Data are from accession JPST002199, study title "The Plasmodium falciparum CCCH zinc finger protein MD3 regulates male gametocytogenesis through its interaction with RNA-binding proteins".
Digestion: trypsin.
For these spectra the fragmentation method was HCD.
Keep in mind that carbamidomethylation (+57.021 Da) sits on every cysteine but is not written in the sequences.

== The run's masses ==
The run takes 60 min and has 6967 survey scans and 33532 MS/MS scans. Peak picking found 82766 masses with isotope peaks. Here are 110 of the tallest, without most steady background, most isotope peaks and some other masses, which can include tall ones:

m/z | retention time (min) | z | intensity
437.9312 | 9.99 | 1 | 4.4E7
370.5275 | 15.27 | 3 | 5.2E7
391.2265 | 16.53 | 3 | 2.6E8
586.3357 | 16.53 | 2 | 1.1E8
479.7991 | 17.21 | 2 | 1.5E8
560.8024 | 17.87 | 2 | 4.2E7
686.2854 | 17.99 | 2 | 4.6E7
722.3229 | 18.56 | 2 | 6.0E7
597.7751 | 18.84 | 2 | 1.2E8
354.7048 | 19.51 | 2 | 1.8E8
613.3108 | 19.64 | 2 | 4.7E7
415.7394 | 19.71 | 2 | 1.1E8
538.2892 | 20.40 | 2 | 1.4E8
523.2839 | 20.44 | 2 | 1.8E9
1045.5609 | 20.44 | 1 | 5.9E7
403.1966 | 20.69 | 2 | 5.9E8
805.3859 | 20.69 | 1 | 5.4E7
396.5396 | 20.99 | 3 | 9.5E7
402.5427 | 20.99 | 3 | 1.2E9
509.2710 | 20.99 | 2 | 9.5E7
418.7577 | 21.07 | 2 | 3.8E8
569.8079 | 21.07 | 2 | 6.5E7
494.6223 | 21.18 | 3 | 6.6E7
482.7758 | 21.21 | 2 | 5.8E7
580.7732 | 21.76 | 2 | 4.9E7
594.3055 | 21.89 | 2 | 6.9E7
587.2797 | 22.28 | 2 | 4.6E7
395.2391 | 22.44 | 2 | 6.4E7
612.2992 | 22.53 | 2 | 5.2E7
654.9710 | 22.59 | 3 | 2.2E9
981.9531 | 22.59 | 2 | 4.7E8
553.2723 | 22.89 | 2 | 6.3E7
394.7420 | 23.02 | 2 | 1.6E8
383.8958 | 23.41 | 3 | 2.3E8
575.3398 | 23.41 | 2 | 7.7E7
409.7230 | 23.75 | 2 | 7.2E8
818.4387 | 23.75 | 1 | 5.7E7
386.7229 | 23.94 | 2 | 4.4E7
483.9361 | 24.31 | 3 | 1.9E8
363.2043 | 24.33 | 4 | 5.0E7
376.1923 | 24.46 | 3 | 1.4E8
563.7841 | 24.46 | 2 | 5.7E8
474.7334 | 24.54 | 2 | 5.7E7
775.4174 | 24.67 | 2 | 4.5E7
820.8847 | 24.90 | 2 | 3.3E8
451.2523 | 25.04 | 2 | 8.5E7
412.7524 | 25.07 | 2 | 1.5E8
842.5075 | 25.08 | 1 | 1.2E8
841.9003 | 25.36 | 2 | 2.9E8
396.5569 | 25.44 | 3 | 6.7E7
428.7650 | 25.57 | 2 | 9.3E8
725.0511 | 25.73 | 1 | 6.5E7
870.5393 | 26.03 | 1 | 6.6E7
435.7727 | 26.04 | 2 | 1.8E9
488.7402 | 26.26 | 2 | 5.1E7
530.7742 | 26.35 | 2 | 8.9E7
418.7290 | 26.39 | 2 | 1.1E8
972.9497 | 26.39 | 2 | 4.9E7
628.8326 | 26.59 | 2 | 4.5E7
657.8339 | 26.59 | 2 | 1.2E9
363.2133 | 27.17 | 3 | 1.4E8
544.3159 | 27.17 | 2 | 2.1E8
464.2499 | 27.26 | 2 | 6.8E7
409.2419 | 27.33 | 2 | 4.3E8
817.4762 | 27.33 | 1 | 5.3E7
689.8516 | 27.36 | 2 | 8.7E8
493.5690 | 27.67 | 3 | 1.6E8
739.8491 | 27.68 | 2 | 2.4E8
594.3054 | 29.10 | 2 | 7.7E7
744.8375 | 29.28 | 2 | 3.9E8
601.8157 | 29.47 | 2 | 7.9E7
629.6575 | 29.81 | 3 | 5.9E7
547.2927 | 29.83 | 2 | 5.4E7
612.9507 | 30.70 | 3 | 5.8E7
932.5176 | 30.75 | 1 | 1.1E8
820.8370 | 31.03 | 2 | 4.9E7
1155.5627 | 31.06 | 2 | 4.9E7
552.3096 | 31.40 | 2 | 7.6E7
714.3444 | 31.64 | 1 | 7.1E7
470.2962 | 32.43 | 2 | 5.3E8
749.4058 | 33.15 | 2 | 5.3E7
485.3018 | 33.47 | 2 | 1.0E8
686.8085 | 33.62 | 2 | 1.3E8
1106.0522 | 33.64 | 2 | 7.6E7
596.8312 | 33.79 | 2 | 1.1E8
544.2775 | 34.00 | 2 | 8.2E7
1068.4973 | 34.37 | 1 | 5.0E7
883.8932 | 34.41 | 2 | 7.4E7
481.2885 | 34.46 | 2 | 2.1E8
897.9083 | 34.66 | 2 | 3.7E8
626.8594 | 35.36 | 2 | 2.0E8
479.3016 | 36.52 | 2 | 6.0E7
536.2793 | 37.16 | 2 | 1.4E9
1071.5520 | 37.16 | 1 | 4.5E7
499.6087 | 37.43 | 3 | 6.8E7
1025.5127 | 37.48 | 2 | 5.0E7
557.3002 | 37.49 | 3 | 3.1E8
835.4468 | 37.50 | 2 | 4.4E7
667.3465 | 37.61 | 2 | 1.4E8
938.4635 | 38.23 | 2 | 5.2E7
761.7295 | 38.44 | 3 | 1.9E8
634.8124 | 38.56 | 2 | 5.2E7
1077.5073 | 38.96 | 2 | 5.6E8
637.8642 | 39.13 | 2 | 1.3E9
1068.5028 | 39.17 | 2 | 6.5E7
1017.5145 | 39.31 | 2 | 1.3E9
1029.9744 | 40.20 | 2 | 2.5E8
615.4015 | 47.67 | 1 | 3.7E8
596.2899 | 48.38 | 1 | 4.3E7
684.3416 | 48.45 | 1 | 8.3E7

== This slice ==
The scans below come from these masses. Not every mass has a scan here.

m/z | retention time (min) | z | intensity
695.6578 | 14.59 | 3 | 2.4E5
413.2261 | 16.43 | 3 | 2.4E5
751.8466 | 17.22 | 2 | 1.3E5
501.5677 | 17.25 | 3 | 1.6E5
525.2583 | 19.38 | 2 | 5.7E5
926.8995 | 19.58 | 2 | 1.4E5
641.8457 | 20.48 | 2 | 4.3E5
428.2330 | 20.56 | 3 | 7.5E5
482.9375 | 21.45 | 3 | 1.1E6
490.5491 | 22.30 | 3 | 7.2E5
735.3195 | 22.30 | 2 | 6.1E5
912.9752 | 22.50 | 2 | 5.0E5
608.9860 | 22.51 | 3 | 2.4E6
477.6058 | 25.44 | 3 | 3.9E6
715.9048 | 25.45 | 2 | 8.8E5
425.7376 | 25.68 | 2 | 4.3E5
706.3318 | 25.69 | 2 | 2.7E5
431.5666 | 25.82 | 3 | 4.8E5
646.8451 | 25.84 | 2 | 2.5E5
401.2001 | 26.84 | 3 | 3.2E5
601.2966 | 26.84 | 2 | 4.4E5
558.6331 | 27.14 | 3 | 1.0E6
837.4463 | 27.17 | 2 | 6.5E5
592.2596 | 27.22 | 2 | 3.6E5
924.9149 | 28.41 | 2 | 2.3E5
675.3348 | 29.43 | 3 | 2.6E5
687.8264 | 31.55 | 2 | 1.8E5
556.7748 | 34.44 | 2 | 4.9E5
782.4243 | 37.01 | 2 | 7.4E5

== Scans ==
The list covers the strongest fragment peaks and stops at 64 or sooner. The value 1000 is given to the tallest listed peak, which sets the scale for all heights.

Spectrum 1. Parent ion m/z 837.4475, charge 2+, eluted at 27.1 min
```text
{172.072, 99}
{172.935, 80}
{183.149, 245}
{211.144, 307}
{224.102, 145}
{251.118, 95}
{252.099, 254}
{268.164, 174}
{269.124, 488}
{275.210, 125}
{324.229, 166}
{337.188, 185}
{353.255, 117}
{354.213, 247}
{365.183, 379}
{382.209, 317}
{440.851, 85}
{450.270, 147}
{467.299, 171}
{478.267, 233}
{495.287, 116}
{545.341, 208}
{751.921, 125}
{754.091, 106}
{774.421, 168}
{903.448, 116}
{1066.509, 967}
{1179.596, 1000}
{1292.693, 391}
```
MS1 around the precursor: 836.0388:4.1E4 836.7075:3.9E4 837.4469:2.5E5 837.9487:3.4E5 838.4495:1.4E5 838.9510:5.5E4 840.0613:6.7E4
Interpreted peaks: 275.210 (y2 +KK), 545.341 (y5 +NGV), 774.421 (y7 +ND), 903.448 (y8 +E), 1066.509 (y9 +Y), 1179.596 (y10 +I), 1292.693 (y11 +I), 751.921 (y13++ +PL), 172.072 (b2 +NG), 269.124 (b3 +P), 382.209 (b4 +L), 495.287 (b5 +I), 251.118 (b3-H2O), 252.099 (b3-NH3), 365.183 (b4-NH3), 478.267 (b5-NH3), 354.213 (a4), 467.299 (a5), 183.149 (internal-PL-CO), 211.144 (internal-PL), 268.164 (internal-GPL), 324.229 (internal-PLI)
Suggested sequence: NGPLIIYENDNGVKK
Estimated probability: 0.99

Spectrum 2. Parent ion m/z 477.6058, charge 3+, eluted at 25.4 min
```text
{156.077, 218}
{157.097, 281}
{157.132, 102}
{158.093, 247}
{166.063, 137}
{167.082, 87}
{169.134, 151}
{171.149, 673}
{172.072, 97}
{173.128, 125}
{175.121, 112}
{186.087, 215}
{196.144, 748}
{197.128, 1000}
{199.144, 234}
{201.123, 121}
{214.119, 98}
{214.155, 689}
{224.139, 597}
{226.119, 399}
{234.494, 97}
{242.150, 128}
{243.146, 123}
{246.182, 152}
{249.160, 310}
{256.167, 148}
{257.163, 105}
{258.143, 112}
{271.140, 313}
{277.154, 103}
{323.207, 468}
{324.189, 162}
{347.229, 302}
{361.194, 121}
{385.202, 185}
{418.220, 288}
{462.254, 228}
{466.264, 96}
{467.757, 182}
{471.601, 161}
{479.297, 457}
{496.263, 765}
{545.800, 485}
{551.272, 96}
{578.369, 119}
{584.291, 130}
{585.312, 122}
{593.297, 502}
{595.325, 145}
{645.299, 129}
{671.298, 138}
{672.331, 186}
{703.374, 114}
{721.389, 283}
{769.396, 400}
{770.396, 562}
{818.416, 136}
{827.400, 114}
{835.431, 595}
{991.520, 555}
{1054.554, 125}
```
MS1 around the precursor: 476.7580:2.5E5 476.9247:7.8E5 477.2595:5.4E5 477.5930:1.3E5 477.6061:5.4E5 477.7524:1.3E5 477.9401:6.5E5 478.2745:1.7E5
Interpreted peaks: 246.182 (y2 +VK), 347.229 (y3 +T), 462.254 (y4 +D), 593.297 (y5 +M), 721.389 (y6 +K), 361.194 (y6++), 835.431 (y7 +N), 418.220 (y7++), 467.757 (y8++ +V), 991.520 (y9 +G), 496.263 (y9++), 545.800 (y10++ +V), 595.325 (y11++ +V), 242.150 (b2 +QI), 703.374 (y6-H2O), 818.416 (y7-NH3), 224.139 (b2-H2O), 323.207 (b3-H2O), 324.189 (b3-NH3), 479.297 (b5-H2O), 578.369 (b6-H2O), 214.155 (a2), 471.601 (precursor-H2O+++), 157.097 (internal-VG), 171.149 (internal-VV-CO), 173.128 (internal-TV-CO), 199.144 (internal-VV), 201.123 (internal-TV), 214.119 (internal-VN), 243.146 (internal-NK), 256.167 (internal-VVG), 271.140 (internal-GVN)
Suggested sequence: QIVVGVNKMDTVK
Estimated probability: 0.99

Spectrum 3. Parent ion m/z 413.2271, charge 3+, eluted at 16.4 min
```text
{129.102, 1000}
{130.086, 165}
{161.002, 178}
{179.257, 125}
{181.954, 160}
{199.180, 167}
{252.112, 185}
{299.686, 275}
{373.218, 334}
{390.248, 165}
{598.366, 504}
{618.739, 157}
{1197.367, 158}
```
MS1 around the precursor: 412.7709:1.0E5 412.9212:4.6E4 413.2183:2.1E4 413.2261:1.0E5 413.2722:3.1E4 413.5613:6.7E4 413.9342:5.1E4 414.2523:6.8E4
Interpreted peaks: no assignments
Suggested sequence: unidentified

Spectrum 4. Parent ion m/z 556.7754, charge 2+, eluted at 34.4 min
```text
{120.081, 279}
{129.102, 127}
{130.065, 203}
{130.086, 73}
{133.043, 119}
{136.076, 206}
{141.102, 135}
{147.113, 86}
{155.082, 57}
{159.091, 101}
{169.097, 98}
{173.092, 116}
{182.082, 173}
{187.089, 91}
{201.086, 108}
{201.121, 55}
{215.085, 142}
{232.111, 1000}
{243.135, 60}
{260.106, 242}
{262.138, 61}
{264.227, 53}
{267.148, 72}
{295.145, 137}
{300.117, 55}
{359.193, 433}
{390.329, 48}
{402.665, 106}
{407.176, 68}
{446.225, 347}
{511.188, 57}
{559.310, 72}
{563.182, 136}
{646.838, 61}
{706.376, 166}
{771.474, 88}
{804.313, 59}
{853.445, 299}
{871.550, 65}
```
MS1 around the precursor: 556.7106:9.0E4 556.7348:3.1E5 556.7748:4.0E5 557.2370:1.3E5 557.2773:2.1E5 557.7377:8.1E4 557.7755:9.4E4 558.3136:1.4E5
Interpreted peaks: 147.113 (y1 +K), 262.138 (y2 +D), 359.193 (y3 +P), 446.225 (y4 +S), 559.310 (y5 +I), 706.376 (y6 +F), 853.445 (y7 +F), 260.106 (b2 +CV), 407.176 (b3 +F), 129.102 (y1-H2O), 130.086 (y1-NH3), 133.043 (a1), 232.111 (a2), 267.148 (internal-FF-CO), 295.145 (internal-FF), 300.117 (internal-SPD), 120.081 (F immonium)
Suggested sequence: CVFFISPDK
Estimated probability: 0.99

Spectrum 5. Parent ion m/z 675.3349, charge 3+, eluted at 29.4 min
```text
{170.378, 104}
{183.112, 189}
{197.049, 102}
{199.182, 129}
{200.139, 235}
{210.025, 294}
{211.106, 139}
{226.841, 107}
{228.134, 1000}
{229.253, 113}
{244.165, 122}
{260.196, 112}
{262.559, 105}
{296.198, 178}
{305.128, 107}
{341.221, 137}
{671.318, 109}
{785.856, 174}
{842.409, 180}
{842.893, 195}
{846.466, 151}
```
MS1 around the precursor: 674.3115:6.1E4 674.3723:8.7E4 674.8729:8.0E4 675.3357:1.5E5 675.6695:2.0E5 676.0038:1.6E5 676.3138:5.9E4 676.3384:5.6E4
Interpreted peaks: 260.196 (y2 +IK), 846.466 (y7), 671.318 (y11++), 785.856 (y13++ +ND), 842.409 (y14++ +I), 228.134 (b2 +LN), 341.221 (b3 +I), 211.106 (b2-NH3), 200.139 (a2)
Suggested sequence: LNIINDDNEHNEETIIK
Estimated probability: 0.90

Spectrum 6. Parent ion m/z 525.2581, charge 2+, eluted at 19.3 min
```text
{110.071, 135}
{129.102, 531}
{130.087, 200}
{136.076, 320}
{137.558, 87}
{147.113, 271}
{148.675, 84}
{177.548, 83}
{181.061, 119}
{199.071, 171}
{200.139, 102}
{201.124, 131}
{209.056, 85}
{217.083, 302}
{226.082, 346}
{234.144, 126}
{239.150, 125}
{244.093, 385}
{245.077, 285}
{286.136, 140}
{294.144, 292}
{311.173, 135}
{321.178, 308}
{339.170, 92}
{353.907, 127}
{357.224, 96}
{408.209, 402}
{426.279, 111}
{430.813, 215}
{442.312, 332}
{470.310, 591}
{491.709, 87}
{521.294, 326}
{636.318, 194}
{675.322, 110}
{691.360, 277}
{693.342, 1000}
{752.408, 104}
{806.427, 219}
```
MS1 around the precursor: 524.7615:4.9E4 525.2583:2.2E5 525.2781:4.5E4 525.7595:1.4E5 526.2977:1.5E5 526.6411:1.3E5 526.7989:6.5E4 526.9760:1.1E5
Interpreted peaks: 147.113 (y1 +K), 234.144 (y2 +S), 321.178 (y3 +S), 408.209 (y4 +S), 521.294 (y5 +I), 636.318 (y6 +D), 693.342 (y7 +G), 806.427 (y8 +I), 244.093 (b2 +EN), 129.102 (y1-H2O), 130.087 (y1-NH3), 226.082 (b2-H2O), 339.170 (b3-H2O), 201.124 (internal-IS)
Suggested sequence: ENIGDISSSK
Estimated probability: 0.99

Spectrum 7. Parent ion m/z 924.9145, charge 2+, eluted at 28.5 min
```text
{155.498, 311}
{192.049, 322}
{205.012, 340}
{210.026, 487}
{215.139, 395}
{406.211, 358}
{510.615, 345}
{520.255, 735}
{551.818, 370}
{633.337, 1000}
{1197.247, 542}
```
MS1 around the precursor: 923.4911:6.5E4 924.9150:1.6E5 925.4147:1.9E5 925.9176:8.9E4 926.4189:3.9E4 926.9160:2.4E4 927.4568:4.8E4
Interpreted peaks: 406.211 (y3 +CVK), 520.255 (y4 +N), 633.337 (y5 +L), 215.139 (a2)
Suggested sequence: ELDNNENNCILNCVK
Estimated probability: 0.60
Lower-ranked matches: anything else, probability 0.40

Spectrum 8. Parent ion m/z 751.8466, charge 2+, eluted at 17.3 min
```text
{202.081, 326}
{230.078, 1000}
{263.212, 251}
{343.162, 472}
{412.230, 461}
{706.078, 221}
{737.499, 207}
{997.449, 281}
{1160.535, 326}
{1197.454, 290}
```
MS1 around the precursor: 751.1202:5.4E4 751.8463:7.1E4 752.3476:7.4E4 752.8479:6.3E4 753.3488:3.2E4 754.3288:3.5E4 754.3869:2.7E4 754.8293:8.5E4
Interpreted peaks: 412.230 (y3 +HQK), 1160.535 (y9), 230.078 (b2 +ND), 343.162 (b3 +I), 202.081 (a2)
Suggested sequence: NDIYEDNNIHQK
Estimated probability: 0.90

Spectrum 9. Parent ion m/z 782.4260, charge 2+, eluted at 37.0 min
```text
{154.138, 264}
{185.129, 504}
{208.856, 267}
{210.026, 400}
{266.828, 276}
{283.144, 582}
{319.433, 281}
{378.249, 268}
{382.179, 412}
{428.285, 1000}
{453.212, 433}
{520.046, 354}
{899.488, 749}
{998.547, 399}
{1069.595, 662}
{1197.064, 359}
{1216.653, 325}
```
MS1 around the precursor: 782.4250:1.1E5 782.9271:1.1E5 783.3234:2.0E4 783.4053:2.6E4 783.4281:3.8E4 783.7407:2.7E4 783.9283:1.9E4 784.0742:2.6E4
Interpreted peaks: 428.285 (y4), 899.488 (y8), 998.547 (y9 +V), 1069.595 (y10 +A), 1216.653 (y11 +F), 185.129 (b2 +LA), 453.212 (internal-AYFA)
Suggested sequence: LAYFAVVENEPIAK
Estimated probability: 0.90

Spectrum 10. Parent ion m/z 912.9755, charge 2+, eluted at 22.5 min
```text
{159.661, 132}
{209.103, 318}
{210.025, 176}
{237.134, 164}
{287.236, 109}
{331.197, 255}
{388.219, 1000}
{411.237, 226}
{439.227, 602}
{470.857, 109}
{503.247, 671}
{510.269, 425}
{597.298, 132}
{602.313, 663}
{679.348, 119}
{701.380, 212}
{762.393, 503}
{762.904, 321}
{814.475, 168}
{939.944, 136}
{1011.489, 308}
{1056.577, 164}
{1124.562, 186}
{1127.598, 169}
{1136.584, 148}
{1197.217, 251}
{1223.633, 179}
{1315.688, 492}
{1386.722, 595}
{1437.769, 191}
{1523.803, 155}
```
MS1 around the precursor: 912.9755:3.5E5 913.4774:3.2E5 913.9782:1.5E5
Interpreted peaks: 331.197 (y3 +PSK), 388.219 (y4 +G), 503.247 (y5 +D), 602.313 (y6 +V), 701.380 (y7 +V), 814.475 (y8 +L), 1056.577 (y10 +NQ), 1127.598 (y11 +A), 1315.688 (y13 +ST), 1386.722 (y14 +A), 1523.803 (y15 +H), 762.393 (y15++), 439.227 (b4), 510.269 (b5 +A), 597.298 (b6 +S), 1011.489 (b10), 1124.562 (b11 +L), 1223.633 (b12 +V), 411.237 (a4), 209.103 (internal-HA), 237.134 (internal-VH)
Suggested sequence: TTVHASTANQLVVDGPSK
Estimated probability: 0.99

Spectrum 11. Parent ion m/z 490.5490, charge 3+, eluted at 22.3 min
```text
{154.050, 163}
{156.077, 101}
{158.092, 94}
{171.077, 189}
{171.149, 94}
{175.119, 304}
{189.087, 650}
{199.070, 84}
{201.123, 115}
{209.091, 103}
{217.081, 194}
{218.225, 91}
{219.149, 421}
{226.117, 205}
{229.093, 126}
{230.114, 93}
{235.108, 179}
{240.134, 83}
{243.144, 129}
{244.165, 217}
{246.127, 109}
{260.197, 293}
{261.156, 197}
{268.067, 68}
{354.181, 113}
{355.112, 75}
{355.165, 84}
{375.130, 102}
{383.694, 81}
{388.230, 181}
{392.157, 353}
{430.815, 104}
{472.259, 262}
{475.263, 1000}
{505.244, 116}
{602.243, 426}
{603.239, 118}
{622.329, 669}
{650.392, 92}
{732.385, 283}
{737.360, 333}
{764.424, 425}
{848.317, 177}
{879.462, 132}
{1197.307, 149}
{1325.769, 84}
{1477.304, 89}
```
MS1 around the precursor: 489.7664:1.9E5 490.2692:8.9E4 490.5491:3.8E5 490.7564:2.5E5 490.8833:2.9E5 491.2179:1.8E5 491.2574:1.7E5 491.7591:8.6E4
Interpreted peaks: 175.119 (y1 +R), 388.230 (y3 +NV), 475.263 (y4 +S), 622.329 (y5 +F), 737.360 (y6 +D), 243.144 (b2 +NK), 602.243 (b5 +EDD), 848.317 (b7 +MD), 158.092 (y1-NH3), 226.117 (b2-NH3), 354.181 (b3-H2O), 355.165 (b3-NH3), 235.108 (b4-H2O++)
Suggested sequence: NKEDDMDFSNVR
Estimated probability: 0.99

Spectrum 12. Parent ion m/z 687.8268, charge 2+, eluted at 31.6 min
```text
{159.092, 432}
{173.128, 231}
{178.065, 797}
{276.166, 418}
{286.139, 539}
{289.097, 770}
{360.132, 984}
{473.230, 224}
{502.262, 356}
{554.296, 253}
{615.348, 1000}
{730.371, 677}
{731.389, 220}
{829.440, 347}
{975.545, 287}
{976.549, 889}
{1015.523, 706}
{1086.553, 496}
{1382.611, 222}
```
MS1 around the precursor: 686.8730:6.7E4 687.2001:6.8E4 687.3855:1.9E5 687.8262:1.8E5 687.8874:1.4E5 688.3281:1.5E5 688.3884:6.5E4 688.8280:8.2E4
Interpreted peaks: 276.166 (y2 +TR), 502.262 (y4 +PE), 615.348 (y5 +L), 730.371 (y6 +D), 829.440 (y7 +V), 1015.523 (y8 +W), 1086.553 (y9 +A), 289.097 (b2 +CQ), 360.132 (b3 +A), 159.092 (W immonium)
Suggested sequence: CQAWVDLPETR
Estimated probability: 0.99

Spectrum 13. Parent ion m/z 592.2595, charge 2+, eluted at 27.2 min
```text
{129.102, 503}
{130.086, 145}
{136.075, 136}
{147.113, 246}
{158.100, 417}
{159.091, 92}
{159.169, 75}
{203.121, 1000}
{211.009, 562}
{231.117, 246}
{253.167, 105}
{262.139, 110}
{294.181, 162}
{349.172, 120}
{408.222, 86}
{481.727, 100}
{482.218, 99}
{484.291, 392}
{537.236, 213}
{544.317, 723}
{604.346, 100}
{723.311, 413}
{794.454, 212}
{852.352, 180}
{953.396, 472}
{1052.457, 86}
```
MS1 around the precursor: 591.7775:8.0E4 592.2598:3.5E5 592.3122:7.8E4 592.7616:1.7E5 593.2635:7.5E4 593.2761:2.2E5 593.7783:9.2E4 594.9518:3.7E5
Interpreted peaks: 147.113 (y1 +K), 262.139 (y2 +D), 349.172 (y3 +S), 537.236 (y5 +GM), 723.311 (y6 +W), 852.352 (y7 +E), 953.396 (y8 +T), 1052.457 (y9 +V), 231.117 (b2 +MV), 129.102 (y1-H2O), 130.086 (y1-NH3), 203.121 (a2), 159.091 (W immonium)
Suggested sequence: MVTEWGMSDK
Estimated probability: 0.99

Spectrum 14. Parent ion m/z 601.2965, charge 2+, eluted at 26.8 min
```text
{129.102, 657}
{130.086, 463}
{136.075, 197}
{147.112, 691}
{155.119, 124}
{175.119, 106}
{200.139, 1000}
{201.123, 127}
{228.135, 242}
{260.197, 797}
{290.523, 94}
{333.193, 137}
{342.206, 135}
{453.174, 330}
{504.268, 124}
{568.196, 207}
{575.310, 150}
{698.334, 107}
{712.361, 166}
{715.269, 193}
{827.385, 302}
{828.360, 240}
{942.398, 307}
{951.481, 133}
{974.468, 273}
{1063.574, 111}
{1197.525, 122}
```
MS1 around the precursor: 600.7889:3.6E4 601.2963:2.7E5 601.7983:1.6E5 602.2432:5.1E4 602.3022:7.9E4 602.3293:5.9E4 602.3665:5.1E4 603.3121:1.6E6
Interpreted peaks: 147.112 (y1 +K), 260.197 (y2 +I), 504.268 (y4 +ED), 575.310 (y5 +A), 712.361 (y6 +H), 827.385 (y7 +D), 974.468 (y8 +F), 228.135 (b2 +NL), 698.334 (b6), 942.398 (b8 +ED), 129.102 (y1-H2O), 130.086 (y1-NH3), 200.139 (a2), 453.174 (internal-DHAE)
Suggested sequence: NLFDHAEDIK
Estimated probability: 0.99

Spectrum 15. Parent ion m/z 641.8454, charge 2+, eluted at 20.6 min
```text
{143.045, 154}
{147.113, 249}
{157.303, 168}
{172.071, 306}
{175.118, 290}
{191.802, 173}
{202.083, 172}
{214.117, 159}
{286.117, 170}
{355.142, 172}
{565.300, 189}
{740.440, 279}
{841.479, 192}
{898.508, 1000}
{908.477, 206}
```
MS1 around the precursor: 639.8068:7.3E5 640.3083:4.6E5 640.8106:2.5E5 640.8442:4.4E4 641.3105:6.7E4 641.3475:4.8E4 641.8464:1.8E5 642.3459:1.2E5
Interpreted peaks: 175.118 (y1 +R), 740.440 (y6), 841.479 (y7 +T), 898.508 (y8 +G), 172.071 (b2 +GN), 286.117 (b3 +N), 214.117 (internal-NV)
Suggested sequence: GNNVGTHTTLLR
Estimated probability: 0.99

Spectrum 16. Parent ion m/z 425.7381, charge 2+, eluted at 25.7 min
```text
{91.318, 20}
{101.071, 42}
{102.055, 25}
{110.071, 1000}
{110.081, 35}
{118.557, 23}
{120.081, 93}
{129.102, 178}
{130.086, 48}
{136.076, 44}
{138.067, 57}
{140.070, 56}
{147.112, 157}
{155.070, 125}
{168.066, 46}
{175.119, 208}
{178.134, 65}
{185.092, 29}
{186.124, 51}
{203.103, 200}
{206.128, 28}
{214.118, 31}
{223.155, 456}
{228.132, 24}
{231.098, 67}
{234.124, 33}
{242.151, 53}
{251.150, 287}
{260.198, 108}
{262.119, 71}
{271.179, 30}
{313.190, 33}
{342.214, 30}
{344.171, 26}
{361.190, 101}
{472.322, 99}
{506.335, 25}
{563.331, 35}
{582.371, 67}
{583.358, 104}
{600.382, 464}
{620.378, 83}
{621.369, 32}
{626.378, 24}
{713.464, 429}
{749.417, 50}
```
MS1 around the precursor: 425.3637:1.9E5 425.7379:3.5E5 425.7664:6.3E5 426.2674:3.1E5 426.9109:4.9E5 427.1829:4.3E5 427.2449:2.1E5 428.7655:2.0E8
Interpreted peaks: 147.112 (y1 +K), 260.198 (y2 +L), 506.335 (y4 +FV), 620.378 (y5 +N), 749.417 (y6 +E), 231.098 (b2 +TE), 129.102 (y1-H2O), 130.086 (y1-NH3), 203.103 (a2), 102.055 (E immonium), 120.081 (F immonium)
Suggested sequence: TENFVLK
Estimated probability: 0.99

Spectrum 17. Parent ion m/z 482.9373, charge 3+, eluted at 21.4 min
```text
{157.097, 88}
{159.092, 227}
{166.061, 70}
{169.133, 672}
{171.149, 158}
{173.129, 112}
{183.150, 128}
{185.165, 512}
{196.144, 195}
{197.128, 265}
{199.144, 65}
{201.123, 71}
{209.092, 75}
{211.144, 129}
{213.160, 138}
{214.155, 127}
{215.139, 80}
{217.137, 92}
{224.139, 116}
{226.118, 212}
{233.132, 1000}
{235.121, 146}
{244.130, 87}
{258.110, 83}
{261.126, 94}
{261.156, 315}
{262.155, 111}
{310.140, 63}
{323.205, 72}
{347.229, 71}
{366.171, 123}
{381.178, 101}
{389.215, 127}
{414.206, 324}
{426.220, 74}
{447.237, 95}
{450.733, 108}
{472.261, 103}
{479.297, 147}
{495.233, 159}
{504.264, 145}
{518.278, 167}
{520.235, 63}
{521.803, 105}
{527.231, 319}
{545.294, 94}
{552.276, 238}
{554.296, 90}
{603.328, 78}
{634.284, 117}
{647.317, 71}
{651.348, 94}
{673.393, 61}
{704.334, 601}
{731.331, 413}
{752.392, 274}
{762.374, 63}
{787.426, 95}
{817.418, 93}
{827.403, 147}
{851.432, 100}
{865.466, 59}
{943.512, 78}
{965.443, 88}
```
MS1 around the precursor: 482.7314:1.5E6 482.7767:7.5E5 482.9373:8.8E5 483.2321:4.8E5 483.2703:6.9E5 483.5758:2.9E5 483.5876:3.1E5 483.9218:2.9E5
Relative to scan 2, this peptide measures about 15.99 Da heavier. Recurring here: scan 2's y3. Moved by the same mass, divided by the ion's charge: scan 2's y7 to 851.432, y7++ to 426.220, y9++ to 504.264, y11++ to 603.328.
Interpreted peaks: 347.229 (y3 +TVK), 851.432 (y7), 426.220 (y7++), 504.264 (y9++ +GV), 603.328 (y11++ +VV), 545.294 (y5-CH4SO), 673.393 (y6-CH4SO), 224.139 (b2-H2O), 323.205 (b3-H2O), 479.297 (b5-H2O), 214.155 (a2)
Suggested sequence: QIVVGVNKM(ox)DTVK
Estimated probability: 0.90
Probable co-eluting peptide: KIELPHPNEESR, charge 3, m/z 483.59; its peaks: 520.235 (y4), 634.284 (y5), 731.331 (y6), 965.443 (y8)

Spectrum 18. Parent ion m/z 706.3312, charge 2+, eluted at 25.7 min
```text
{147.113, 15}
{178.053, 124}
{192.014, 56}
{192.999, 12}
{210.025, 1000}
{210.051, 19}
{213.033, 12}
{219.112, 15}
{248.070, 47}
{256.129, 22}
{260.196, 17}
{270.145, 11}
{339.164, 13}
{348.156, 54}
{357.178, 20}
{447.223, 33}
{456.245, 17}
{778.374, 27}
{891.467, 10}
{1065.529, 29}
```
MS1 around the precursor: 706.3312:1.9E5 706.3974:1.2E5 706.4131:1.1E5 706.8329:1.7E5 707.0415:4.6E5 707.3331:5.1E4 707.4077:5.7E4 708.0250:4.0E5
Interpreted peaks: 147.113 (y1 +K), 778.374 (y7), 891.467 (y8 +L), 1065.529 (y10 +SS), 248.070 (b2 +SC)
Suggested sequence: SCVSSLGVETNMK
Estimated probability: 0.90

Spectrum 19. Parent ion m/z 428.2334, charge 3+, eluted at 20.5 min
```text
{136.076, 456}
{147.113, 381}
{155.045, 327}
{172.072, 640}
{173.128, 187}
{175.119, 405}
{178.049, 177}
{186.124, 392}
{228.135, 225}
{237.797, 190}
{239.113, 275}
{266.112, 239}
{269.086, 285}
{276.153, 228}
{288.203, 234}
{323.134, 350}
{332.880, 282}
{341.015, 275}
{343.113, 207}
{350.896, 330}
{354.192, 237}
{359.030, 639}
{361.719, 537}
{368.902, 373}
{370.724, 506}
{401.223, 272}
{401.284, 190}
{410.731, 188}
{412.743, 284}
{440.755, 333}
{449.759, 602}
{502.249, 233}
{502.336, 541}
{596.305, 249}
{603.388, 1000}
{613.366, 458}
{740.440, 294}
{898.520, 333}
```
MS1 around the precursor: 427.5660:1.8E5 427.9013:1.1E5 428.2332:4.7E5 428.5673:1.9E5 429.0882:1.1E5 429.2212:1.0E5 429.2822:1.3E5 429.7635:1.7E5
Same neutral mass as scan 15, at another charge and at about the same time. Recurring here: that scan's b2, y1, y6 and y8.
Interpreted peaks: 175.119 (y1 +R), 288.203 (y2 +L), 401.284 (y3 +L), 502.336 (y4 +T), 603.388 (y5 +T), 740.440 (y6 +H), 370.724 (y6++), 898.520 (y8 +GT), 449.759 (y8++), 172.072 (b2 +GN), 361.719 (y6-H2O++), 440.755 (y8-H2O++), 155.045 (b2-NH3), 269.086 (b3-NH3), 239.113 (internal-TH)
Suggested sequence: GNNVGTHTTLLR
Estimated probability: 0.99

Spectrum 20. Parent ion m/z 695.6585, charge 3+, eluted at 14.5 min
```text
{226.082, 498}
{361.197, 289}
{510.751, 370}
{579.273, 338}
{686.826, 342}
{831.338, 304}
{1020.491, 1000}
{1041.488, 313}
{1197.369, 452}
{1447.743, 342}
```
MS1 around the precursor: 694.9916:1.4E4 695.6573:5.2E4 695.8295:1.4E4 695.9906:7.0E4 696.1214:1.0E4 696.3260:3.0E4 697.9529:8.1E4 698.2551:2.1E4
Interpreted peaks: 1020.491 (y10), 510.751 (y10++), 579.273 (y11++ +H), 686.826 (y13++ +TN), 226.082 (b2-H2O)
Suggested sequence: ENQNNITNHPNSVNSSSTK
Estimated probability: 0.60
Lower-ranked matches: anything else, probability 0.40

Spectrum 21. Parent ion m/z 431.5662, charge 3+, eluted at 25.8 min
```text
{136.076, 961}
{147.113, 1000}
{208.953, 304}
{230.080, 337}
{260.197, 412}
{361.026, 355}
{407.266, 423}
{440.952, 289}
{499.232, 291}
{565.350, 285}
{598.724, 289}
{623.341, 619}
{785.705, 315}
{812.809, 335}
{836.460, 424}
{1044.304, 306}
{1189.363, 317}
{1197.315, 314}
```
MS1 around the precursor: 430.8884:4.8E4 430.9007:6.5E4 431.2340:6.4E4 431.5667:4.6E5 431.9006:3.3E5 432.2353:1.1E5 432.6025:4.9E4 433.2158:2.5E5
Interpreted peaks: 147.113 (y1 +K), 260.197 (y2 +L), 407.266 (y3 +F), 623.341 (y5 +SE), 836.460 (y7 +NV)
Suggested sequence: VNDKNVSEFLK
Estimated probability: 0.99

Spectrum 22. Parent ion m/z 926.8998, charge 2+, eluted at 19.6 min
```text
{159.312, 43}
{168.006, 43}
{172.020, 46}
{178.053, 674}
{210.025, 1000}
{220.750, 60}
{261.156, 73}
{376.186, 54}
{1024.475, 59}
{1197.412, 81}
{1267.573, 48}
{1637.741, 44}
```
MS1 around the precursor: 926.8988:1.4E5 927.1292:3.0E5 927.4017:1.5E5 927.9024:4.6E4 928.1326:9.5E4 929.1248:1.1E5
Interpreted peaks: 261.156 (y2 +NK), 376.186 (y3 +D), 1024.475 (y9), 1267.573 (y11 +NE)
Suggested sequence: LNDENNEFSSNNVDNK
Estimated probability: 0.90

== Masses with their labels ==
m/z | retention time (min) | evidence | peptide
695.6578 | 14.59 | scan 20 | ENQNNITNHPNSVNSSSTK (uncertain)
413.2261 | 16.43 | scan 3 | no label
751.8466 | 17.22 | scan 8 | NDIYEDNNIHQK
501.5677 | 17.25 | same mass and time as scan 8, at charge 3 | NDIYEDNNIHQK
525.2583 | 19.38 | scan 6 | ENIGDISSSK
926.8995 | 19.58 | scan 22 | LNDENNEFSSNNVDNK
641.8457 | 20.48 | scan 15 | GNNVGTHTTLLR
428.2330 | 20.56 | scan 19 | GNNVGTHTTLLR
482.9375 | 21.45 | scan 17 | QIVVGVNKM(ox)DTVK
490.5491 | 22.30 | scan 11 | NKEDDMDFSNVR
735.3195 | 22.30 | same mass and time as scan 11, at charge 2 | NKEDDMDFSNVR
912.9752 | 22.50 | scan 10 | TTVHASTANQLVVDGPSK
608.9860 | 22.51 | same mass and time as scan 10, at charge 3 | TTVHASTANQLVVDGPSK
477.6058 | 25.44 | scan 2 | QIVVGVNKMDTVK
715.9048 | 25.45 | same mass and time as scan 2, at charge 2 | QIVVGVNKMDTVK
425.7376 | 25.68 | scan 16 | TENFVLK
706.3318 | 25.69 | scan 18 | SCVSSLGVETNMK
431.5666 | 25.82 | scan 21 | VNDKNVSEFLK
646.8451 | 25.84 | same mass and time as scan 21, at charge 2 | VNDKNVSEFLK
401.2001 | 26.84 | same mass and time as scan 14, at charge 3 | NLFDHAEDIK
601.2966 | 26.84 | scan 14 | NLFDHAEDIK
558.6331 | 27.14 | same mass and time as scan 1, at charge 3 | NGPLIIYENDNGVKK
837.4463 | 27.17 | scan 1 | NGPLIIYENDNGVKK
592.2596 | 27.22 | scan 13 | MVTEWGMSDK
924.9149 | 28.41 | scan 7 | ELDNNENNCILNCVK (uncertain)
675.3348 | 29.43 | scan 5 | LNIINDDNEHNEETIIK
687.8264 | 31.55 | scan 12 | CQAWVDLPETR
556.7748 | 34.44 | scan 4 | CVFFISPDK
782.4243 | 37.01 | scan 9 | LAYFAVVENEPIAK